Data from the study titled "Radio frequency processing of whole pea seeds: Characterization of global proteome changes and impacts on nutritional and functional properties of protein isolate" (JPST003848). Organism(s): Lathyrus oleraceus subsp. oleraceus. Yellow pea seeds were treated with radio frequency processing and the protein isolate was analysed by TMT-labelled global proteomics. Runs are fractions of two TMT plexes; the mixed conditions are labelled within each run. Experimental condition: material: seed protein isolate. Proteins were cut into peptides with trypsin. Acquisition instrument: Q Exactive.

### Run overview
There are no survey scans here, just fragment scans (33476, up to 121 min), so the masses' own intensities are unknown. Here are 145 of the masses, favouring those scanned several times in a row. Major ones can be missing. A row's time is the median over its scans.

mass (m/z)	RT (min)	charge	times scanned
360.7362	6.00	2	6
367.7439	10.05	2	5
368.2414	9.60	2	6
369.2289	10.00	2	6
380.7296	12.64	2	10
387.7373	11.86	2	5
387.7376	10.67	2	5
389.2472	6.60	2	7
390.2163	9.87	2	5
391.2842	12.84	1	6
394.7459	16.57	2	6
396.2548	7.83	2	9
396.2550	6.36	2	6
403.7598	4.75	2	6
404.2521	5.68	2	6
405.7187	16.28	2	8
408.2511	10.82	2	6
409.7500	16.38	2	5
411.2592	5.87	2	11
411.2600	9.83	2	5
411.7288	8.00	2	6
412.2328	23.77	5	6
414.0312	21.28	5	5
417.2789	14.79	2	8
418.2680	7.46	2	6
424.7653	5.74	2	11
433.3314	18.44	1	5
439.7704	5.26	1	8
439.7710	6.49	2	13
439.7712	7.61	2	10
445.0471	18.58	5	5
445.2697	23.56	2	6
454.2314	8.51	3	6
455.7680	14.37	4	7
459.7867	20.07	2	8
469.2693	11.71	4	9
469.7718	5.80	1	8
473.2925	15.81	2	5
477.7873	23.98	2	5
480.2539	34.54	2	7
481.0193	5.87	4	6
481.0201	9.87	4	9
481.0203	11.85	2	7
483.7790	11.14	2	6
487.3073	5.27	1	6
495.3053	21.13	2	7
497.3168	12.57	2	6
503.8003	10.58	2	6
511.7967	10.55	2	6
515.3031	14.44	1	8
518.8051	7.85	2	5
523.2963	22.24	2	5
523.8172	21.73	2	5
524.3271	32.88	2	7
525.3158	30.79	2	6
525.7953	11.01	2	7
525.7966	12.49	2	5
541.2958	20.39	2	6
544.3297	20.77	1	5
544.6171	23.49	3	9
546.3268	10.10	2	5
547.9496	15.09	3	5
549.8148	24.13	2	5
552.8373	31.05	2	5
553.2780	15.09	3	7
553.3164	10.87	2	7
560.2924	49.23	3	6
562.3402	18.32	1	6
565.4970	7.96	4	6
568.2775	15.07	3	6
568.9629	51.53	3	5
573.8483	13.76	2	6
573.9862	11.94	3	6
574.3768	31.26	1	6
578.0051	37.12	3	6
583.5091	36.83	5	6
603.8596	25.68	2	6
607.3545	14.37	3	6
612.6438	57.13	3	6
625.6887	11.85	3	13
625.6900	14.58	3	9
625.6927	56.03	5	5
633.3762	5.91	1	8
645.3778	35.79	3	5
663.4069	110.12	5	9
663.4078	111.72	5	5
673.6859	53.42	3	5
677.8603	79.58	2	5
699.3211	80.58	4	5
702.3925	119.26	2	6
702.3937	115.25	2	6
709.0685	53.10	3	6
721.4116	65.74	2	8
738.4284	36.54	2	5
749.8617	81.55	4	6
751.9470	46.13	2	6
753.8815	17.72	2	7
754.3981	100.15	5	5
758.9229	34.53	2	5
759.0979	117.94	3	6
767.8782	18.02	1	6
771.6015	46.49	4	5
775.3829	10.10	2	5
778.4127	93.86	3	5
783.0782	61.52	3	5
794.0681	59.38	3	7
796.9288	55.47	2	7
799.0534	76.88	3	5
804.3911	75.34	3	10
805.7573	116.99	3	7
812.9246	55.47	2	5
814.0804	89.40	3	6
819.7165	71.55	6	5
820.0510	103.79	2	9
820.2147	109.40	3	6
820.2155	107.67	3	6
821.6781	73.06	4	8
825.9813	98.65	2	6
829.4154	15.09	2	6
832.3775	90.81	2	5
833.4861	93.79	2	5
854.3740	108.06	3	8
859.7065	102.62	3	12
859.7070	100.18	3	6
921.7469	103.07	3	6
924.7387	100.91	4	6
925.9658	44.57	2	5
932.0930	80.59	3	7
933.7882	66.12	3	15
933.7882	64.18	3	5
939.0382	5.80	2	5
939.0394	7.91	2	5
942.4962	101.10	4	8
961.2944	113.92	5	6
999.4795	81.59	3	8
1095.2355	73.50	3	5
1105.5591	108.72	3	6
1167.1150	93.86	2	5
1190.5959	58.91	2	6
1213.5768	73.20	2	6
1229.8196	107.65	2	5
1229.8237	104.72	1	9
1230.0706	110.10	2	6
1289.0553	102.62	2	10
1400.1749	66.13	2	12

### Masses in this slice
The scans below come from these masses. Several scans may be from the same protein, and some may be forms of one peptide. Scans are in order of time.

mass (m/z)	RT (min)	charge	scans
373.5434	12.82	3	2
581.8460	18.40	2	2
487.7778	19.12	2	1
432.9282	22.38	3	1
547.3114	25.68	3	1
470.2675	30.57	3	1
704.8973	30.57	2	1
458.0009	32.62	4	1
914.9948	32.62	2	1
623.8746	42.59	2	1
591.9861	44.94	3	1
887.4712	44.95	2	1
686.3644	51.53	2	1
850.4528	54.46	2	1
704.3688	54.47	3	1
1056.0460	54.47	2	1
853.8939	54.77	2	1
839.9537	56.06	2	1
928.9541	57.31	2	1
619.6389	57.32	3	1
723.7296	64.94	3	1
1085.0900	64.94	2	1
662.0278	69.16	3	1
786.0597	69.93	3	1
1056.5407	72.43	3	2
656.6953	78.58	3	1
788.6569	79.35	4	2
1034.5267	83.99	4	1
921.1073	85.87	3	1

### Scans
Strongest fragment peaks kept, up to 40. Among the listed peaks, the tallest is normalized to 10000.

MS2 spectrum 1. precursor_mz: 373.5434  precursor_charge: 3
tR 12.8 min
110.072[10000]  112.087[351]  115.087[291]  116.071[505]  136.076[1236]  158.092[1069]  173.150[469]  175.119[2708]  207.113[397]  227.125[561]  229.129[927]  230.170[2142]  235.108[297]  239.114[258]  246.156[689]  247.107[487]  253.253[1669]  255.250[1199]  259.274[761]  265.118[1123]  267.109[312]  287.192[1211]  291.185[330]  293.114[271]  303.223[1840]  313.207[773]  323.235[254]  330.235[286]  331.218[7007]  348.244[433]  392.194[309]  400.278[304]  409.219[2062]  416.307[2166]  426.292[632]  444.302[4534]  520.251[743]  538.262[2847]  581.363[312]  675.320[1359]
Peak annotations:
imm. H 110.072
b1 331.218
b2 444.302
y4 538.262
y1 175.119
a2 416.307
whole tag 230.170
y3 409.219
a1 303.223
y5 675.320
imm. Y 136.076
internal-EY-CO 265.118
y1-NH3 158.092
y2-NH3 229.129
y4-H2O 520.251
y2 246.156
b2-H2O 426.292
internal-YA-CO 207.113
imm. R-NH3 112.087
b3(2+) 291.185
internal-HE 267.109
b3 581.363
y3-NH3 392.194
internal-YA 235.108
internal-EY 293.114
internal-HE-CO 239.114
Assignment: (tmt)-TIHEYAR
Certainty: 0.99
Other candidates: none
Protein: Alpha-1,4 glucan phosphorylase (KIW84_011729, A0A9D5BFS4)

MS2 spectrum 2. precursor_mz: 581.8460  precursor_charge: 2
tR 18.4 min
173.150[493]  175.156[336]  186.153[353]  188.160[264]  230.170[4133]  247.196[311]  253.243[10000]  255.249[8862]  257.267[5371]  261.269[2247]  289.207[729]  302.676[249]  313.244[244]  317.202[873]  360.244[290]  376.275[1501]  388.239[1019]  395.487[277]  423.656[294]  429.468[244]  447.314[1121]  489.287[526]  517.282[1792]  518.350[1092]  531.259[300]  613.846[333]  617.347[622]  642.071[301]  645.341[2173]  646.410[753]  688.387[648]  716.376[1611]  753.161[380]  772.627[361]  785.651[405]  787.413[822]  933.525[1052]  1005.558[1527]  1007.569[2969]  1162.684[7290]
Peak annotations:
p 1162.684
whole tag 230.170
b4 645.341
b3 517.282
b5 716.376
y1 376.275
y2 447.314
y3 518.350
b2 388.239
b1 317.202
b6 787.413
y4 646.410
a1 289.207
a5 688.387
a4 617.347
a3 489.287
a2 360.244
Assignment: (tmt)-SAEQAAK(tmt)
Certainty: 0.99
Other candidates: none
Protein: Monodehydroascorbate reductase (Q40977)

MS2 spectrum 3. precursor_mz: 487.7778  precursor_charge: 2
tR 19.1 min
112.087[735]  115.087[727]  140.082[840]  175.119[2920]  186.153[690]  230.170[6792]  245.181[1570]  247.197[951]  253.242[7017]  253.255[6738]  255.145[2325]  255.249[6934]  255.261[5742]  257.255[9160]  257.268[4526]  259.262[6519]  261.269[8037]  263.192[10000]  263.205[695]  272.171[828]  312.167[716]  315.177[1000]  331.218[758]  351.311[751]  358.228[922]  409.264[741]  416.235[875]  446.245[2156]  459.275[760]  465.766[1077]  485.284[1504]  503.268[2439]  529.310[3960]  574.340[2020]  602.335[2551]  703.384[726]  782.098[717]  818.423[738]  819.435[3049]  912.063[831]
Peak annotations:
whole tag 230.170
y5 529.310
y1 175.119
b4 602.335
b3 503.268
y2-NH3 255.145
b2 446.245
a4 574.340
y2 272.171
b1 331.218
imm. R-NH3 112.087
b5 703.384
Assignment: (tmt)-TN(deam)GVTPR
Certainty: 0.99
Other candidates: none
Protein: Alpha-1,4 glucan phosphorylase (KIW84_011729, A0A9D5BFS4)

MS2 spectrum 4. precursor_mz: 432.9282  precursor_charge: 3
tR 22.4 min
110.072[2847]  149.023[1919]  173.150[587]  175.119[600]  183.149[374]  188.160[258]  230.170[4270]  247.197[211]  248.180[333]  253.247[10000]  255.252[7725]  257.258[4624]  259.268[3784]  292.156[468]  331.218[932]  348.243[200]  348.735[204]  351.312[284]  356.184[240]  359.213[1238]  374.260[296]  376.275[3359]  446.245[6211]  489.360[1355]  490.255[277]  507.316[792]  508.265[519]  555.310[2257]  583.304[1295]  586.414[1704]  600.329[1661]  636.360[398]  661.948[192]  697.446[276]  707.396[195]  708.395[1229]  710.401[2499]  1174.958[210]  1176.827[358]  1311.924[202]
Peak annotations:
b2 446.245
whole tag 230.170
y1 376.275
imm. H 110.072
a3 555.310
y3 586.414
y2 489.360
b3 583.304
b1 331.218
b3(2+) 292.156
y4-NH3 697.446
b4(2+) 356.184
Assignment: (tmt)-TDHQPIK(tmt)
Certainty: 0.90
Other candidates: none
Protein: Small ribosomal subunit protein uS2 (KIW84_031094, A0A9D4XPP7)

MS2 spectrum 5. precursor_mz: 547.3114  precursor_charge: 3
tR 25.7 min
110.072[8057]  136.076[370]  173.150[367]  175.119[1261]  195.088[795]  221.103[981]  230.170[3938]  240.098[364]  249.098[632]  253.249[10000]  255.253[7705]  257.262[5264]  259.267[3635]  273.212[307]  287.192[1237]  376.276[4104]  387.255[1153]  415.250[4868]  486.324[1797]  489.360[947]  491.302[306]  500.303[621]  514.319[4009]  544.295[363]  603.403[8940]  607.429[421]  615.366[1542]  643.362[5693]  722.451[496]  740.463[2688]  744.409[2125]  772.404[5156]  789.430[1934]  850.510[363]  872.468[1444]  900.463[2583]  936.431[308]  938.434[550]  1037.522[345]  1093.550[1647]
Peak annotations:
y4 603.403
imm. H 110.072
b4 643.362
b5 772.404
b2 415.250
y1 376.276
b3 514.319
whole tag 230.170
y5 740.463
b6 900.463
a5 744.409
a3 486.324
a4 615.366
a6 872.468
b1 287.192
a2 387.255
y2 489.360
internal-HG 195.088
b7 1037.522
Assignment: (tmt)-GQVEEQHGGIK(tmt)
Certainty: 0.99
Other candidates: none
Protein: Monodehydroascorbate reductase (Q40977)

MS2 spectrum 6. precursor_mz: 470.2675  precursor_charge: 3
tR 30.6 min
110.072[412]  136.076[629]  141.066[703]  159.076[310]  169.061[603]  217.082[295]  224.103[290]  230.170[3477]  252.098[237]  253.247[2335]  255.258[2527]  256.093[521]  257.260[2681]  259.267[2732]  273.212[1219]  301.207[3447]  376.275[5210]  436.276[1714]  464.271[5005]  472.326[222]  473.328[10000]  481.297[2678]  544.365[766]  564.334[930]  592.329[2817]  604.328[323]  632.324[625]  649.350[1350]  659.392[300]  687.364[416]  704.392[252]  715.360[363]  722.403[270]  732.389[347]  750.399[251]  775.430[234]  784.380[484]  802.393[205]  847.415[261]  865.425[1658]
Peak annotations:
y2 473.328
y1 376.275
b2 464.271
whole tag 230.170
b1 301.207
b3 592.329
a2 436.276
b6 865.425
b4 649.350
a1 273.212
a3 564.334
y3 544.365
internal-GT-H2O 141.066
imm. Y 136.076
b4-NH3 632.324
b5-H2O 732.389
internal-GT 159.076
y4 659.392
internal-TD 217.082
a5 722.403
b6-H2O 847.415
b5 750.399
Assignment: (tmt)-AYQGTDAPK(tmt)
Certainty: 0.99
Other candidates: none
Protein: Gamma-interferon-inducible lysosomal thiol reductase (KIW84_054389, A0A9D4WSX6)

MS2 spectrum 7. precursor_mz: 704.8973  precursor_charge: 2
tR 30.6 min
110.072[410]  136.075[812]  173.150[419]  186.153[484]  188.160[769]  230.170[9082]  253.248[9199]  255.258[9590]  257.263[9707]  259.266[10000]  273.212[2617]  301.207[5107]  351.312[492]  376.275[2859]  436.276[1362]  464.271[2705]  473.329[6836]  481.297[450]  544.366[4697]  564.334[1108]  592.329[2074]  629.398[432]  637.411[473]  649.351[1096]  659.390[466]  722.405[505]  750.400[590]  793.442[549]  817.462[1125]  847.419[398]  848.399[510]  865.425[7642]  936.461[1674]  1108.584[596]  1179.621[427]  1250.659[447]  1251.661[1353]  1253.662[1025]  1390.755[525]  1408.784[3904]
The same neutral mass as scan 6, at another charge and at about the same time. The peaks in common include scan 6's b3, b4, b5, b6, y1, y2, y3 and y4.
Peak annotations:
whole tag 230.170
b6 865.425
y2 473.329
b1 301.207
y3 544.366
p 1408.784
y1 376.275
b2 464.271
a1 273.212
b3 592.329
b7 936.461
a2 436.276
y6 817.462
a3 564.334
b4 649.351
imm. Y 136.075
y8 1108.584
b5 750.400
b6-NH3 848.399
a5 722.405
y4 659.390
b6-H2O 847.419
Assignment: (tmt)-AYQGTDAPK(tmt)
Certainty: 0.99
Other candidates: none
Protein: Gamma-interferon-inducible lysosomal thiol reductase (KIW84_054389, A0A9D4WSX6)

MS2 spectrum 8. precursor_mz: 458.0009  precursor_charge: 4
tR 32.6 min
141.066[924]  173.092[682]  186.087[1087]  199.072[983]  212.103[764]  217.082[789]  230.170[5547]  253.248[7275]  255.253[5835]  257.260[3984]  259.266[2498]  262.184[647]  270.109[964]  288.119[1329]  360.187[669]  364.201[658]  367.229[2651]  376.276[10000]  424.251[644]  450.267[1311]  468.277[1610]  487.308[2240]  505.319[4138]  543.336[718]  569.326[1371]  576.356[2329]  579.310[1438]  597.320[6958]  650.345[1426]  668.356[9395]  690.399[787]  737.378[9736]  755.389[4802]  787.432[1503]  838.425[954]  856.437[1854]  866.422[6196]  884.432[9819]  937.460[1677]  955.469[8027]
Peak annotations:
y1 376.276
b6 884.432
b5-H2O 737.378
b4 668.356
b7 955.469
b3 597.320
b6-H2O 866.422
whole tag 230.170
b5 755.389
y2 505.319
b1 367.229
y3 576.356
y2-H2O 487.308
a6 856.437
b7-H2O 937.460
b2 468.277
b3-H2O 579.310
b4-H2O 650.345
a3 569.326
internal-EAS 288.119
b2-H2O 450.267
internal-AN 186.087
internal-SE-H2O 199.072
internal-EAS-H2O 270.109
internal-SE 217.082
y4 690.399
Assignment: (tmt)-HTEASEALANAEK(tmt)
Certainty: 0.99
Other candidates: none
Protein: Alpha-1,4 glucan phosphorylase (KIW84_011729, A0A9D5BFS4)

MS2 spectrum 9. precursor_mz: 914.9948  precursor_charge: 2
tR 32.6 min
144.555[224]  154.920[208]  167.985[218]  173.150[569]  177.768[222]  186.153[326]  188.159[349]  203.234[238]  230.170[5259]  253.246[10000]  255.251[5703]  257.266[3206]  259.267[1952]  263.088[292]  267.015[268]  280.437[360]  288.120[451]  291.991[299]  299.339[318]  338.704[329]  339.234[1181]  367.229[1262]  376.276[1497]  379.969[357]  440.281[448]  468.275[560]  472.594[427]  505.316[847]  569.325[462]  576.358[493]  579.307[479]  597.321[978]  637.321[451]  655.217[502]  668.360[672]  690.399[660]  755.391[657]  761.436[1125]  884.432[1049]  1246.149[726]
Same neutral mass as scan 8, in a different charge state and at about the same time. Recurring here: that scan's b3, b4, b5, b6, y1, y2, y3 and y4.
Peak annotations:
whole tag 230.170
y1 376.276
b1 367.229
a1 339.234
y5 761.436
b6 884.432
b3 597.321
y2 505.316
b4 668.360
y4 690.399
b5 755.391
b2 468.275
y3 576.358
b3-H2O 579.307
a3 569.325
internal-EAS 288.120
a2 440.281
Assignment: (tmt)-HTEASEALANAEK(tmt)
Certainty: 0.99
Other candidates: none
Protein: Alpha-1,4 glucan phosphorylase (KIW84_011729, A0A9D5BFS4)

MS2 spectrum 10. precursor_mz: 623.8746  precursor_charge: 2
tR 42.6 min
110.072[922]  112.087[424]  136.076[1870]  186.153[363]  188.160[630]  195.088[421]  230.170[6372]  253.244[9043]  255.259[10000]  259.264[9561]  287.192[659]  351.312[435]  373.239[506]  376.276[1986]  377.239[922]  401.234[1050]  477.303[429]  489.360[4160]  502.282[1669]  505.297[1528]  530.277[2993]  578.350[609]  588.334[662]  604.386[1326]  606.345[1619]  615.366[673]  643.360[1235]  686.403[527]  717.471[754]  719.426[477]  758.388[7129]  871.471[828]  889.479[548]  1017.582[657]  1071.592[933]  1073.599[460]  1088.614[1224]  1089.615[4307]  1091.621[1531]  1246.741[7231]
Peak annotations:
p 1246.741
b5 758.388
whole tag 230.170
y2 489.360
b3 530.277
y1 376.276
a3 502.282
y3 604.386
b4 643.360
b2 401.234
b6 871.471
y4 717.471
p-NH3(2+) 615.366
b1 287.192
a2 373.239
Assignment: (tmt)-GNELDLK(tmt)
Certainty: 0.99
Other candidates: none
Protein: Gamma-interferon-inducible lysosomal thiol reductase (KIW84_054389, A0A9D4WSX6)

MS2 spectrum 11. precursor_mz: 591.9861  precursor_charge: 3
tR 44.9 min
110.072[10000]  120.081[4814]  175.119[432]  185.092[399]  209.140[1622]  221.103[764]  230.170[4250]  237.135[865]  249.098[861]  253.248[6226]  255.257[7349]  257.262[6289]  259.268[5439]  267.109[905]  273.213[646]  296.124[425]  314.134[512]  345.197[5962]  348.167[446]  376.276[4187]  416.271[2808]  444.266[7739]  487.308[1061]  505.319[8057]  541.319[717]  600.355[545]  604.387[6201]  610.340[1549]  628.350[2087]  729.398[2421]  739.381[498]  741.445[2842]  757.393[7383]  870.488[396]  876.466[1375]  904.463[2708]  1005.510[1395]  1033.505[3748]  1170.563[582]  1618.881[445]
Peak annotations:
imm. H 110.072
y2 505.319
b2 444.266
b5 757.393
y3 604.387
b1 345.197
imm. F 120.081
whole tag 230.170
y1 376.276
b7 1033.505
y4 741.445
a2 416.271
b6 904.463
a5 729.398
b4 628.350
internal-HV-CO 209.140
b4-H2O 610.340
a7 1005.510
a6 876.466
y2-H2O 487.308
internal-EH 267.109
internal-HV 237.135
internal-EH-H2O 249.098
b3 541.319
b8 1170.563
a4 600.355
internal-PSE 314.134
b5-H2O 739.381
internal-PSE-H2O 296.124
internal-PS 185.092
y5 870.488
Assignment: (tmt)-DVPSEFEHVEK(tmt)
Certainty: 0.99
Other candidates: none
Protein: Ferritin-1, chloroplastic (P19975)

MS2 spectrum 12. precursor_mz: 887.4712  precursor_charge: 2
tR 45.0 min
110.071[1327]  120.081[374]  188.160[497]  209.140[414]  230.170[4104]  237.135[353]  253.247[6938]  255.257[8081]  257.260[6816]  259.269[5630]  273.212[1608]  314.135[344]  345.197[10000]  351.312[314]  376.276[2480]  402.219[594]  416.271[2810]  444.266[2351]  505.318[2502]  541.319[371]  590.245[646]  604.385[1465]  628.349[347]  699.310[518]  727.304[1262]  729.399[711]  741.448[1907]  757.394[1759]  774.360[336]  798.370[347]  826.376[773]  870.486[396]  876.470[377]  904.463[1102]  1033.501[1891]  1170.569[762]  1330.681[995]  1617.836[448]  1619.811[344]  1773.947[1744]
Same neutral mass as scan 11, in a different charge state and at about the same time. Recurring here: scan 11's b6, b7, b8, y1, y2, y3, y4 and y5.
Peak annotations:
b1 345.197
whole tag 230.170
a2 416.271
y2 505.318
y1 376.276
b2 444.266
y4 741.448
b7 1033.501
b5 757.394
p 1773.947
y3 604.385
imm. H 110.071
internal-PSEFEH 727.304
b6 904.463
y9 1330.681
b8 1170.569
a5 729.399
internal-PSEFE 590.245
internal-HV-CO 209.140
y5 870.486
a6 876.470
imm. F 120.081
b3 541.319
internal-HV 237.135
b4 628.349
internal-PSE 314.135
Assignment: (tmt)-DVPSEFEHVEK(tmt)
Certainty: 0.90
Other candidates: none
Protein: Ferritin-1, chloroplastic (P19975)

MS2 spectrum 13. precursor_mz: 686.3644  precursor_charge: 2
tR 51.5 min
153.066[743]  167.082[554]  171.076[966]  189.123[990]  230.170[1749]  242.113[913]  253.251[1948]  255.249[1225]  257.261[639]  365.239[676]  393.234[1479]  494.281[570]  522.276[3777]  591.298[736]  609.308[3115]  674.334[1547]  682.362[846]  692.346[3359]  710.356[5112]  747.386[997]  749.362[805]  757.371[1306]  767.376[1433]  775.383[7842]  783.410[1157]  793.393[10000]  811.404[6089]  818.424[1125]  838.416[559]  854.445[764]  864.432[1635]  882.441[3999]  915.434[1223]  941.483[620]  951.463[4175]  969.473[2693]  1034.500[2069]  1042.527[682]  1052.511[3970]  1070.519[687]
Peak annotations:
b5-H2O 793.393
b5 811.404
b4 710.356
b7-H2O 951.463
b6 882.441
b8-H2O 1052.511
b2 522.276
b4-H2O 692.346
b3 609.308
b7 969.473
whole tag 230.170
b6-H2O 864.432
b1 393.234
a5 783.410
y2 189.123
a4 682.362
a6 854.445
b3-H2O 591.298
b8 1070.519
a8 1042.527
a1 365.239
a7 941.483
a2 494.281
Assignment: (tmt)-YESTTASTLVA
Certainty: 0.99
Other candidates: none
Protein: Small ribosomal subunit protein uS15 (RPS13, P46298)

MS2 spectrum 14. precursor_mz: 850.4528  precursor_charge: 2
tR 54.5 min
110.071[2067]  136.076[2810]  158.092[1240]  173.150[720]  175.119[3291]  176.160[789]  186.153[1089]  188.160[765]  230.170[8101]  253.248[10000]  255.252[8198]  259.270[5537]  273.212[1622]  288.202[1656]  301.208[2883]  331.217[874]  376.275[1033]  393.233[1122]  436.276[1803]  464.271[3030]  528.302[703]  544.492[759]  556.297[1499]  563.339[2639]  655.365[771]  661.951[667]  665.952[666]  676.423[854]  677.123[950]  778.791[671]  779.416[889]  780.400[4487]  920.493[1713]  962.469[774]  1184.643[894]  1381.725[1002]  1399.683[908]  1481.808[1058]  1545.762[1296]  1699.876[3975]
Peak annotations:
whole tag 230.170
y6 780.400
p 1699.876
y1 175.119
b2 464.271
b1 301.208
imm. Y 136.076
b3 563.339
a2 436.276
b6 920.493
y2 288.202
a1 273.212
y1-NH3 158.092
y11 1399.683
b4 676.423
Assignment: (tmt)-AYVLEDSYNQLR
Certainty: 0.80
Other candidates: another sequence or form (prob. 0.20)
Protein: HECT-type E3 ubiquitin transferase (KIW84_022051, A0A9D4YBI5), if the peptide is right

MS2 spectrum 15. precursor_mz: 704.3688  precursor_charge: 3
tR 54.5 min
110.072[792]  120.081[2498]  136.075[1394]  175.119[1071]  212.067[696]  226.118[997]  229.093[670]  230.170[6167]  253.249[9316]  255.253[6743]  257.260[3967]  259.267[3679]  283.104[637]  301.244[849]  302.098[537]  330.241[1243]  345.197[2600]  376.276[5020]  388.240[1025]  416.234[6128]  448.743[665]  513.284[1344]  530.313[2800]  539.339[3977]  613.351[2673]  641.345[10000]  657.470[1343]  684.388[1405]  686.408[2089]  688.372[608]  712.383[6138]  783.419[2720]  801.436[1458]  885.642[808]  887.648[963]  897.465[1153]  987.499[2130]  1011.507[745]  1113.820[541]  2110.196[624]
Peak annotations:
b4 641.345
whole tag 230.170
b5 712.383
b2 416.234
y1 376.276
y2 539.339
b6 783.419
a4 613.351
b1 345.197
imm. F 120.081
y6 987.499
y3 686.408
y4 801.436
a5 684.388
imm. Y 136.075
b3 513.284
b7 897.465
a2 388.240
internal-PQ 226.118
b8 1011.507
internal-NN 229.093
internal-GED 302.098
Assignment: (tmt)-DAPQAANNLGEDFYK(tmt)
Certainty: 0.99
Other candidates: none
Protein: SNF1- protein kinase regulatory subunit gamma-1-like (KIW84_023623, A0A9D5BC72)

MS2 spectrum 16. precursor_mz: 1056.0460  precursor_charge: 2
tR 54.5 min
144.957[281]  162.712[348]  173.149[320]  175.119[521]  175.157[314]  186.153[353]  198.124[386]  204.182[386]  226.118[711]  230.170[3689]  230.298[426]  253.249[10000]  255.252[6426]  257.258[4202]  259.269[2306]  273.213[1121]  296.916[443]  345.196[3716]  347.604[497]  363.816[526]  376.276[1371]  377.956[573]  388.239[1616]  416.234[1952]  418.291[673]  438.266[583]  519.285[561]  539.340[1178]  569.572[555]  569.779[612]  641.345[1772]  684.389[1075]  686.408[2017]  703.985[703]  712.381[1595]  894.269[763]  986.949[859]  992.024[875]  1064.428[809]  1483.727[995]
Same neutral mass as scan 15, at another charge and at about the same time. Recurring here: scan 15's b1, b2, b4, b5, y1, y2 and y3.
Peak annotations:
b1 345.196
whole tag 230.170
y3 686.408
b2 416.234
b4 641.345
a2 388.239
b5 712.381
y1 376.276
y2 539.340
a5 684.389
Assignment: (tmt)-DAPQAANNLGEDFYK(tmt)
Certainty: 0.99
Other candidates: none
Protein: SNF1- protein kinase regulatory subunit gamma-1-like (KIW84_023623, A0A9D5BC72)

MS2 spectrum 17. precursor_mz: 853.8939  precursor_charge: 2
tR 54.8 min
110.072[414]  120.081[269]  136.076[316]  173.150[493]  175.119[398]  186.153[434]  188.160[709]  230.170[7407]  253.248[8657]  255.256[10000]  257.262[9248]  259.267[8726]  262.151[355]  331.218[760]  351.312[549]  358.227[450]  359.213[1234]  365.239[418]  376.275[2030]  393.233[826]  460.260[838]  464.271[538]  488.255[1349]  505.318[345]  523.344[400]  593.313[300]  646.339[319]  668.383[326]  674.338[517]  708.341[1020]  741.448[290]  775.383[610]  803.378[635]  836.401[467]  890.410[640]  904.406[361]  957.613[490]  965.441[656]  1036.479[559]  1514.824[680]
Peak annotations:
whole tag 230.170
y1 376.275
b2 488.255
b1 359.213
a2 460.260
a1 331.218
b5 890.410
b4 803.378
a4 775.383
b3 674.338
y5 904.406
y2 505.318
y3 668.383
a3 646.339
imm. Y 136.076
Assignment: [+229.1629]-EEWESC[+45.9877]YEK[+229.1629]
Certainty: 0.90
Other candidates: none
Protein: a variant or close relative of Gamma-interferon-inducible lysosomal thiol reductase (KIW84_054389, A0A9D4WSX6)
Looks chimeric with: (tmt)-YAEDQEAFFK(tmt)/2 at m/z 853.45, with b2 464.271, y2 523.344, b3 593.313, b4 708.341, y4 741.448, b5 836.401, b6 965.441, b7 1036.479

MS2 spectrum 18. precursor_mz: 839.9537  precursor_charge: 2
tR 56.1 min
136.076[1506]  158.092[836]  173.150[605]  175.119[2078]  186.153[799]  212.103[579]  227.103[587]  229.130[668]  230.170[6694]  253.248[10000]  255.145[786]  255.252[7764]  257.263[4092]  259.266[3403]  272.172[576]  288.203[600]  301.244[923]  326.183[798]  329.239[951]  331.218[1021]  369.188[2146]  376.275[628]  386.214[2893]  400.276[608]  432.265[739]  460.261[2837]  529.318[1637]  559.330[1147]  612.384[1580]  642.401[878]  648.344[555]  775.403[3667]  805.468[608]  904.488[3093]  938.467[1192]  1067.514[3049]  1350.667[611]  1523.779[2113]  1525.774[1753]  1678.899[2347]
Peak annotations:
whole tag 230.170
b5 775.403
y8 904.488
b7 1067.514
y4 386.214
b2 460.261
y4-NH3 369.188
y1 175.119
y6 612.384
imm. Y 136.076
b6 938.467
b3 559.330
b1 331.218
y1-NH3 158.092
a2 432.265
internal-PGG 212.103
Assignment: (tmt)-TEVTDYELIPGGR
Certainty: 0.90
Other candidates: none
Protein: HECT-type E3 ubiquitin transferase (KIW84_022051, A0A9D4YBI5)

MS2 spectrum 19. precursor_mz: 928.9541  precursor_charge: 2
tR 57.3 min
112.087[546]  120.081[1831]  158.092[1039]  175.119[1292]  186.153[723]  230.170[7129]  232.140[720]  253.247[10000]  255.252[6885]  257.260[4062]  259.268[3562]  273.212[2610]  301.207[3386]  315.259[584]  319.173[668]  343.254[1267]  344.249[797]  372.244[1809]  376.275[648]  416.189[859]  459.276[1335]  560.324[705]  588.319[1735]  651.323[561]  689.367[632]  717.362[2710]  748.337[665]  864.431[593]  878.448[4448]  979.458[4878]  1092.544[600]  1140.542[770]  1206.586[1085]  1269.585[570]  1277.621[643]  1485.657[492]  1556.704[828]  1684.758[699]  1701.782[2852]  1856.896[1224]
Peak annotations:
whole tag 230.170
b7 979.458
y8 878.448
b1 301.207
b5 717.362
a1 273.212
imm. F 120.081
b2 372.244
b4 588.319
b3 459.276
y1 175.119
p 1856.896
b9 1206.586
y1-NH3 158.092
y4-NH3 416.189
y14 1556.704
a2 344.249
y10 1140.542
y2 232.140
a4 560.324
y3 319.173
y7-NH3 748.337
b10 1277.621
a5 689.367
b8 1092.544
b6 864.431
y11 1269.585
y6 651.323
imm. R-NH3 112.087
y13 1485.657
Assignment: (tmt)-AASEEFDLNAFNSGR
Certainty: 0.99
Other candidates: none
Protein: Alpha-1,4 glucan phosphorylase (KIW84_011729, A0A9D5BFS4)

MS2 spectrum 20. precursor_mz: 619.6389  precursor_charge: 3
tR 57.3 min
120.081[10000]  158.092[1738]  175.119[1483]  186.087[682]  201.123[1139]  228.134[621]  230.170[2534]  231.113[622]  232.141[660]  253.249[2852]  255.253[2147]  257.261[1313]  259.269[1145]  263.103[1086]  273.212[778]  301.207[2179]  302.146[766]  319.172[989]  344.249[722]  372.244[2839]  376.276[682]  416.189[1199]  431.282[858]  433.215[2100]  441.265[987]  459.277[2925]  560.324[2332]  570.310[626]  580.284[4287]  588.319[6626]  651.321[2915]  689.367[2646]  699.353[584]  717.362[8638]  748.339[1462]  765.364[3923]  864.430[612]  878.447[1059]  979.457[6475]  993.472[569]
Same neutral mass as scan 19, at another charge and at about the same time. Recurring here: that scan's b5, b6, b7, y1, y2, y3, y6 and y8.
Peak annotations:
imm. F 120.081
b5 717.362
b4 588.319
b7 979.457
y5 580.284
y7 765.364
b3 459.277
y6 651.321
b2 372.244
a5 689.367
whole tag 230.170
a4 560.324
b1 301.207
y4 433.215
y1-NH3 158.092
y1 175.119
y7-NH3 748.339
y4-NH3 416.189
internal-FD 263.103
y8 878.447
y3 319.172
b3-H2O 441.265
a3 431.282
a1 273.212
y3-NH3 302.146
a2 344.249
internal-NA 186.087
y2 232.141
b4-H2O 570.310
internal-LN 228.134
b6 864.430
b5-H2O 699.353
y9 993.472
Assignment: (tmt)-AASEEFDLNAFNSGR
Certainty: 0.99
Other candidates: none
Protein: Alpha-1,4 glucan phosphorylase (KIW84_011729, A0A9D5BFS4)

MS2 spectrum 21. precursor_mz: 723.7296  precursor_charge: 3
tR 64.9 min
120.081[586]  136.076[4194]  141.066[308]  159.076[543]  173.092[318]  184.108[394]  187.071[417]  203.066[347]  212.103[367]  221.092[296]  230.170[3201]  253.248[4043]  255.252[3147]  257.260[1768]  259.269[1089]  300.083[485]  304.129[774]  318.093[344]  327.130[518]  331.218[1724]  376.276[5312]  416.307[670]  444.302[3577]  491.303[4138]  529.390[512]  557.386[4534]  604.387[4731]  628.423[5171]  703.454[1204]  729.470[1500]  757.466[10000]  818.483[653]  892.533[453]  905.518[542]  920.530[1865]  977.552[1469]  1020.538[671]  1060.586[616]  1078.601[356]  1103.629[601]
Peak annotations:
b5 757.466
y1 376.276
b4 628.423
y3 604.387
b3 557.386
imm. Y 136.076
y2 491.303
b2 444.302
whole tag 230.170
b6 920.530
b1 331.218
a5 729.470
b7 977.552
y4 703.454
y7 1020.538
a2 416.307
y5 818.483
b8-H2O 1060.586
internal-GT 159.076
y6 905.518
a3 529.390
internal-DSD-H2O 300.083
a6 892.533
internal-AD 187.071
b8 1078.601
internal-DS 203.066
internal-DSD 318.093
internal-TA 173.092
internal-GT-H2O 141.066
internal-YG 221.092
Assignment: (tmt)-TIIAEYGTADSDVLDK(tmt)
Certainty: 0.99
Other candidates: none
Protein: Alpha-1,4 glucan phosphorylase (KIW84_011729, A0A9D5BFS4)

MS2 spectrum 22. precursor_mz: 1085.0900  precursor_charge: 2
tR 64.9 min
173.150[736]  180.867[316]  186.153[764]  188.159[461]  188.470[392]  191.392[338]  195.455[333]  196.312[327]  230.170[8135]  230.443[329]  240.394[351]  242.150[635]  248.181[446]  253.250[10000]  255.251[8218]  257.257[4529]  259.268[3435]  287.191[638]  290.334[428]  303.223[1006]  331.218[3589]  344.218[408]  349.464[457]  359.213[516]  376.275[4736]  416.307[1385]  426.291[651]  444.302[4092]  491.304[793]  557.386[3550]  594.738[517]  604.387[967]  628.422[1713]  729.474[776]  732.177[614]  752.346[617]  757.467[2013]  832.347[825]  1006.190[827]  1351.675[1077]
Same neutral mass as scan 21, in a different charge state and at about the same time. Shared peaks include scan 21's b1, b2, b3, b4, b5, y1, y2 and y3.
Peak annotations:
whole tag 230.170
y1 376.275
b2 444.302
b1 331.218
b3 557.386
b5 757.467
b4 628.422
a2 416.307
a1 303.223
y3 604.387
y2 491.304
a5 729.474
b2-H2O 426.291
Assignment: (tmt)-TIIAEYGTADSDVLDK(tmt)
Certainty: 0.99
Other candidates: none
Protein: Alpha-1,4 glucan phosphorylase (KIW84_011729, A0A9D5BFS4)

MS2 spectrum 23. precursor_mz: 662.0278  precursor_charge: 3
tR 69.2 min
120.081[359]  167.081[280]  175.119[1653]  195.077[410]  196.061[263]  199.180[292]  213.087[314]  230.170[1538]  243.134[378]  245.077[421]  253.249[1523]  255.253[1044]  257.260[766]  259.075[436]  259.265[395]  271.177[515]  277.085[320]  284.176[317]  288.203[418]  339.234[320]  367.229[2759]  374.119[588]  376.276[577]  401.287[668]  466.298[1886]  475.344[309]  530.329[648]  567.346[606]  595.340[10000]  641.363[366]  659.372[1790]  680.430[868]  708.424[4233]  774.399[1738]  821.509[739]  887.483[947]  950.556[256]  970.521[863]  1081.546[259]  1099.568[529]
Peak annotations:
b3 595.340
b4 708.424
b1 367.229
b2 466.298
y5 659.372
y6 774.399
y1 175.119
whole tag 230.170
y7 887.483
a4 680.430
y8-CH4SO 970.521
b5 821.509
y3 401.287
y4 530.329
a3 567.346
internal-DEE 374.119
y9-CH4SO 1099.568
y2-NH3 271.177
internal-EM(ox)-H2O 259.075
internal-DE 245.077
y2 288.203
internal-EI 243.134
y5-H2O 641.363
internal-EM(ox) 277.085
a1 339.234
b6 950.556
Assignment: (tmt)-HVEIIEM(ox)IDEELIR
Certainty: 0.99
Other candidates: none
Protein: Alpha-1,4 glucan phosphorylase (KIW84_011729, A0A9D5BFS4)

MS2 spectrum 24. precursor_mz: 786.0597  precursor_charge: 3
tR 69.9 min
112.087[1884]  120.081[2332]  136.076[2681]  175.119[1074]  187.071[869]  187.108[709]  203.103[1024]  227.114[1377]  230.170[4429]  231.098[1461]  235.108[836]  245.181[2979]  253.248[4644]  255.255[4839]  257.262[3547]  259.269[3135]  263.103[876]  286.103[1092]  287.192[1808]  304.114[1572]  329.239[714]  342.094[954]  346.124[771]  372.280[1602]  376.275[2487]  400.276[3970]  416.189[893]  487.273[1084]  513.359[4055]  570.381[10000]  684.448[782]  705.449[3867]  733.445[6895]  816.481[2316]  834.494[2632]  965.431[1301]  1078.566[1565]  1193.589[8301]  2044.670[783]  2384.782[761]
Peak annotations:
whole tag 230.170
imm. F 120.081
imm. R-NH3 112.087
y1 175.119
b4 684.448
b1 329.239
Assignment: (tmt)-VIELVGEN(deam)DNM(ox)FLTGESSR
Certainty: 0.15
Other candidates: (tmt)-VIELVGENDNM(ox)FLTGESSR selected as M+1 (prob. 0.10); (tmt)-VASWDDPHSFRQNSMPPR (prob. 0.10); (tmt)-VIELVGENDN(deam)M(ox)FLTGESSR (prob. 0.05); another sequence or form (prob. 0.60)
Protein: HECT-type E3 ubiquitin transferase (KIW84_022051, A0A9D4YBI5), if the peptide is right

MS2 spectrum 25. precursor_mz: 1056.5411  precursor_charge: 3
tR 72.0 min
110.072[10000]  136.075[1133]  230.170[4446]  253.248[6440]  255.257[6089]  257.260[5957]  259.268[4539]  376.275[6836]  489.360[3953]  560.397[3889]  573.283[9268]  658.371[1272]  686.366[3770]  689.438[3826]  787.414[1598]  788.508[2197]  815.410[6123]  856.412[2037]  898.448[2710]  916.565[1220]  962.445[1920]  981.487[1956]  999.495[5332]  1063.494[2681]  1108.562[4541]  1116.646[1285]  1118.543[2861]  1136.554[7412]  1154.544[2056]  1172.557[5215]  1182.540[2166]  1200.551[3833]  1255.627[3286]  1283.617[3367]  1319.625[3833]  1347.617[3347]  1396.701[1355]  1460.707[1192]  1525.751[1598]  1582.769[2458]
Peak annotations:
imm. H 110.072
b3 573.283
b8-CH4SO 1136.554
y1 376.275
b5 815.410
b7-CH4SO 999.495
a8 1172.557
whole tag 230.170
y2 489.360
y3 560.397
b8 1200.551
a9 1319.625
y4 689.438
b4 686.366
b9-CH4SO 1283.617
b9 1347.617
b6-CH4SO 898.448
b7 1063.494
b12-CH4SO 1582.769
y5 788.508
b8-H2O 1182.540
b6 962.445
a5 787.414
b11-CH4SO 1525.751
b10-CH4SO 1396.701
y8 1116.646
a4 658.371
y6 916.565
b10 1460.707
imm. Y 136.075
Assignment: (tmt)-NNDLEM(ox)THFIEGEYLAEQVEAIK(tmt)
Certainty: 0.99
Other candidates: none
Protein: Ferritin-1, chloroplastic (P19975)

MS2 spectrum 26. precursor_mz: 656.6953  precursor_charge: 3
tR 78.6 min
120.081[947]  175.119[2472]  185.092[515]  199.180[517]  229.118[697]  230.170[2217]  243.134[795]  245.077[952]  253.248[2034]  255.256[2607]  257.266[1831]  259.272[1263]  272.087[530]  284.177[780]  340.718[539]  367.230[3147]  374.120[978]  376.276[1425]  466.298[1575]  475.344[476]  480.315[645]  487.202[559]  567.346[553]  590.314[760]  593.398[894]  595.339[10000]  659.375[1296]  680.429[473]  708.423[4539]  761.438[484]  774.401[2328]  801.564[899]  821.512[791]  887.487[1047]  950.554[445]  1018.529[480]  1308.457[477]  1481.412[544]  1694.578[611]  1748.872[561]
Relative to scan 23, the neutral mass is about 16.00 Da lighter. Recurring here: scan 23's b3, b4, b5, b6, y1, y5, y6 and y7.
Peak annotations:
b3 595.339
b4 708.423
b1 367.230
y1 175.119
y6 774.401
whole tag 230.170
b2 466.298
y5 659.375
y7 887.487
internal-DEE 374.120
internal-DE 245.077
internal-EI 243.134
b5 821.512
internal-VE 229.118
internal-IDEE 487.202
a3 567.346
y8 1018.529
a4 680.429
b6 950.554
Assignment: (tmt)-HVEIIEMIDEELIR
Certainty: 0.99
Other candidates: none
Protein: Alpha-1,4 glucan phosphorylase (KIW84_011729, A0A9D5BFS4)

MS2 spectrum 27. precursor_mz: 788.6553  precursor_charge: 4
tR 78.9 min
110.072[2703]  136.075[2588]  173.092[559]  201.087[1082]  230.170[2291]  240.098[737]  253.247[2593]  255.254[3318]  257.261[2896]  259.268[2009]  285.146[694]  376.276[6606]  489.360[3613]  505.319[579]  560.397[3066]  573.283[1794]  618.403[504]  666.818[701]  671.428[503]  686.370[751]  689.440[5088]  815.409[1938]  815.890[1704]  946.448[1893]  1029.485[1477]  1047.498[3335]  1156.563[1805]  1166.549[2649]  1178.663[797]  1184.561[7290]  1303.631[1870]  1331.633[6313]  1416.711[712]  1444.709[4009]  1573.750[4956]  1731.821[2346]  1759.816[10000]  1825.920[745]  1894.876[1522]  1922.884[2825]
Against scan 25, this peptide measures about 16.01 Da lighter. Recurring here: that scan's b3, b4, b5, y1, y2, y3 and y4. Shifted by that mass: that scan's b6 to 946.448, b7 to 1047.498, b8 to 1184.561, b9 to 1331.633, b10 to 1444.709.
Peak annotations:
b13 1759.816
b8 1184.561
y1 376.276
b9 1331.633
y4 689.440
b11 1573.750
b10 1444.709
y2 489.360
b7 1047.498
y3 560.397
b14 1922.884
imm. H 110.072
b8-H2O 1166.549
imm. Y 136.075
a13 1731.821
whole tag 230.170
b5 815.409
b6 946.448
a9 1303.631
a8 1156.563
b3 573.283
b12(2+) 815.890
a14 1894.876
b7-H2O 1029.485
internal-AE 201.087
b4 686.370
a10 1416.711
internal-AE-CO 173.092
y4-H2O 671.428
Assignment: (tmt)-NNDLEMTHFIEGEYLAEQVEAIK(tmt)
Certainty: 0.99
Other candidates: none
Protein: Ferritin-1, chloroplastic (P19975)

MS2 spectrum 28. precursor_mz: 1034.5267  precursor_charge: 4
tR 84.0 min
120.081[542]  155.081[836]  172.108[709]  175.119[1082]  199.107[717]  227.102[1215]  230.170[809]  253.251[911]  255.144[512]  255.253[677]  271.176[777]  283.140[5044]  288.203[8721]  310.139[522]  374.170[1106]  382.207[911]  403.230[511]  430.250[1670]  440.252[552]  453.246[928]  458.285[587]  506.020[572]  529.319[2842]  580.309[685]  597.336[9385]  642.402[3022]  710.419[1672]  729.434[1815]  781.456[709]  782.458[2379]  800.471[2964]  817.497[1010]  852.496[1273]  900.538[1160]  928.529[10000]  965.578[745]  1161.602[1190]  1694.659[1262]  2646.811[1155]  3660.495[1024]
Peak annotations:
b7 928.529
y5 597.336
y2 288.203
internal-QPG 283.140
b4 642.402
b6 800.471
b3 529.319
b6-H2O 782.458
b5 729.434
y6 710.419
b2 430.250
y8 852.496
internal-PE 227.102
a7 900.538
internal-PEF 374.170
y1 175.119
internal-PGQVA 453.246
internal-PGQV 382.207
internal-PG 155.081
whole tag 230.170
y2-NH3 271.176
y9 965.578
internal-PE-CO 199.107
y7 781.456
y5-NH3 580.309
imm. F 120.081
internal-PPD 310.139
y3 403.230
Assignment: (tmt)-AEVLSAQPGQVAQPSSAESENSGDIDPEFLAALPPDIR
Certainty: 0.90
Other candidates: none
Protein: a variant or close relative of HECT-type E3 ubiquitin transferase (KIW84_022051, A0A9D4YBI5)

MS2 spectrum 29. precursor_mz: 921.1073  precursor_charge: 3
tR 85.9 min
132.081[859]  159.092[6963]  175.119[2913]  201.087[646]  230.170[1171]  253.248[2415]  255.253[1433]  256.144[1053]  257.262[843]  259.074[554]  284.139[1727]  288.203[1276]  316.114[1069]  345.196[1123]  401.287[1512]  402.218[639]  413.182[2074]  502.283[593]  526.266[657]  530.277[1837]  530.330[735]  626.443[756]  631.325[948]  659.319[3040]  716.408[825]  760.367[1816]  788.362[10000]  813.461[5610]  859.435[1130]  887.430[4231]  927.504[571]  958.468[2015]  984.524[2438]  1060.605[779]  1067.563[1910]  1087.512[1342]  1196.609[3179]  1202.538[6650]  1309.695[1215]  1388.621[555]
Peak annotations:
b5 788.362
imm. W 159.092
b9 1202.538
y6 813.461
b6 887.430
y10-CH4SO 1196.609
b4 659.319
y1 175.119
y8 984.524
internal-PWE 413.182
b7 958.468
y9-CH4SO 1067.563
b3 530.277
a5 760.367
internal-PW 284.139
y3 401.287
b8 1087.512
y2 288.203
y11-CH4SO 1309.695
whole tag 230.170
a6 859.435
b1 345.196
internal-AED 316.114
internal-PW-CO 256.144
a4 631.325
y5 716.408
y4 530.330
internal-PWEI 526.266
internal-AE 201.087
b2 402.218
a3 502.283
y7 927.504
b10 1388.621
Assignment: (tmt)-DGQEEVAEDWLEM(ox)GNPWEIIR
Certainty: 0.99
Other candidates: none
Protein: Alpha-1,4 glucan phosphorylase (KIW84_011729, A0A9D5BFS4)

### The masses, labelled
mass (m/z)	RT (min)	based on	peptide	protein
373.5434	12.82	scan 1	(tmt)-TIHEYAR	Alpha-1,4 glucan phosphorylase (A0A9D5BFS4)
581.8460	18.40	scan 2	(tmt)-SAEQAAK(tmt)	Monodehydroascorbate reductase (Q40977)
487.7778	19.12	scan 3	(tmt)-TN(deam)GVTPR	Alpha-1,4 glucan phosphorylase (A0A9D5BFS4)
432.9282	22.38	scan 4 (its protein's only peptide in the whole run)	(tmt)-TDHQPIK(tmt)	Small ribosomal subunit protein uS2 (A0A9D4XPP7) (rests on one peptide)
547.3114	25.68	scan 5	(tmt)-GQVEEQHGGIK(tmt)	Monodehydroascorbate reductase (Q40977)
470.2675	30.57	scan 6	(tmt)-AYQGTDAPK(tmt)	Gamma-interferon-inducible lysosomal thiol reductase (A0A9D4WSX6)
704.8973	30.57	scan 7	(tmt)-AYQGTDAPK(tmt)	Gamma-interferon-inducible lysosomal thiol reductase (A0A9D4WSX6)
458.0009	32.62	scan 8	(tmt)-HTEASEALANAEK(tmt)	Alpha-1,4 glucan phosphorylase (A0A9D5BFS4)
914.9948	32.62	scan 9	(tmt)-HTEASEALANAEK(tmt)	Alpha-1,4 glucan phosphorylase (A0A9D5BFS4)
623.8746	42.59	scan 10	(tmt)-GNELDLK(tmt)	Gamma-interferon-inducible lysosomal thiol reductase (A0A9D4WSX6)
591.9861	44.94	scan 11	(tmt)-DVPSEFEHVEK(tmt)	Ferritin-1, chloroplastic (P19975)
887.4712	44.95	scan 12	(tmt)-DVPSEFEHVEK(tmt)	Ferritin-1, chloroplastic (P19975)
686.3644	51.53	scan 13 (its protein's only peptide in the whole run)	(tmt)-YESTTASTLVA	RPS13 (rests on one peptide)
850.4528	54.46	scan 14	(tmt)-AYVLEDSYNQLR (uncertain)	HECT-type E3 ubiquitin transferase (A0A9D4YBI5), if the peptide is right
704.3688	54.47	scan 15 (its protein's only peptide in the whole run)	(tmt)-DAPQAANNLGEDFYK(tmt)	SNF1- protein kinase regulatory subunit gamma-1-like (A0A9D5BC72) (rests on one peptide)
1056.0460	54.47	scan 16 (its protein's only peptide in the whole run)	(tmt)-DAPQAANNLGEDFYK(tmt)	SNF1- protein kinase regulatory subunit gamma-1-like (A0A9D5BC72) (rests on one peptide)
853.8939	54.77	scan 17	[+229.1629]-EEWESC[+45.9877]YEK[+229.1629]	a variant or close relative of Gamma-interferon-inducible lysosomal thiol reductase (A0A9D4WSX6)
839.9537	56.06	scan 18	(tmt)-TEVTDYELIPGGR	HECT-type E3 ubiquitin transferase (A0A9D4YBI5)
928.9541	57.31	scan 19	(tmt)-AASEEFDLNAFNSGR	Alpha-1,4 glucan phosphorylase (A0A9D5BFS4)
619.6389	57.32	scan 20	(tmt)-AASEEFDLNAFNSGR	Alpha-1,4 glucan phosphorylase (A0A9D5BFS4)
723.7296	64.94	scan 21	(tmt)-TIIAEYGTADSDVLDK(tmt)	Alpha-1,4 glucan phosphorylase (A0A9D5BFS4)
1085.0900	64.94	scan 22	(tmt)-TIIAEYGTADSDVLDK(tmt)	Alpha-1,4 glucan phosphorylase (A0A9D5BFS4)
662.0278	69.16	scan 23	(tmt)-HVEIIEM(ox)IDEELIR	Alpha-1,4 glucan phosphorylase (A0A9D5BFS4)
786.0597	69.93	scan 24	(tmt)-VIELVGEN(deam)DNM(ox)FLTGESSR (only a guess)	HECT-type E3 ubiquitin transferase (A0A9D4YBI5), if the peptide is right
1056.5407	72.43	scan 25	(tmt)-NNDLEM(ox)THFIEGEYLAEQVEAIK(tmt)	Ferritin-1, chloroplastic (P19975)
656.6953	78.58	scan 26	(tmt)-HVEIIEMIDEELIR	Alpha-1,4 glucan phosphorylase (A0A9D5BFS4)
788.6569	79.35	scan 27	(tmt)-NNDLEMTHFIEGEYLAEQVEAIK(tmt)	Ferritin-1, chloroplastic (P19975)
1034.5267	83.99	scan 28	(tmt)-AEVLSAQPGQVAQPSSAESENSGDIDPEFLAALPPDIR	a variant or close relative of HECT-type E3 ubiquitin transferase (A0A9D4YBI5)
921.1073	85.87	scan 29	(tmt)-DGQEEVAEDWLEM(ox)GNPWEIIR	Alpha-1,4 glucan phosphorylase (A0A9D5BFS4)

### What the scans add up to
- Scans 1, 3, 8, 9, 19, 20, 21, 22, 23, 26 and 29: 7 peptides of Alpha-1,4 glucan phosphorylase (KIW84_011729, A0A9D5BFS4). These scans cover residues 243-263, 319-346, 466-495, 639-645 and 978-984 of its 995 residues.
- Scans 2 and 5: 2 peptides of Monodehydroascorbate reductase (Q40977). These scans cover residues 269-279 and 320-326 of its 433 residues.
- Scans 6, 7, 10 and 17: 3 peptides of Gamma-interferon-inducible lysosomal thiol reductase (KIW84_054389, A0A9D4WSX6) or of its close relatives.
- Scans 11, 12, 25 and 27: 2 peptides of Ferritin-1, chloroplastic (P19975). These scans cover residues 158-168 and 199-221 of its 253 residues.
- Scans 18 and 28: 2 peptides of HECT-type E3 ubiquitin transferase (KIW84_022051, A0A9D4YBI5) or of its close relatives. Scans 14 and 24 may belong here too.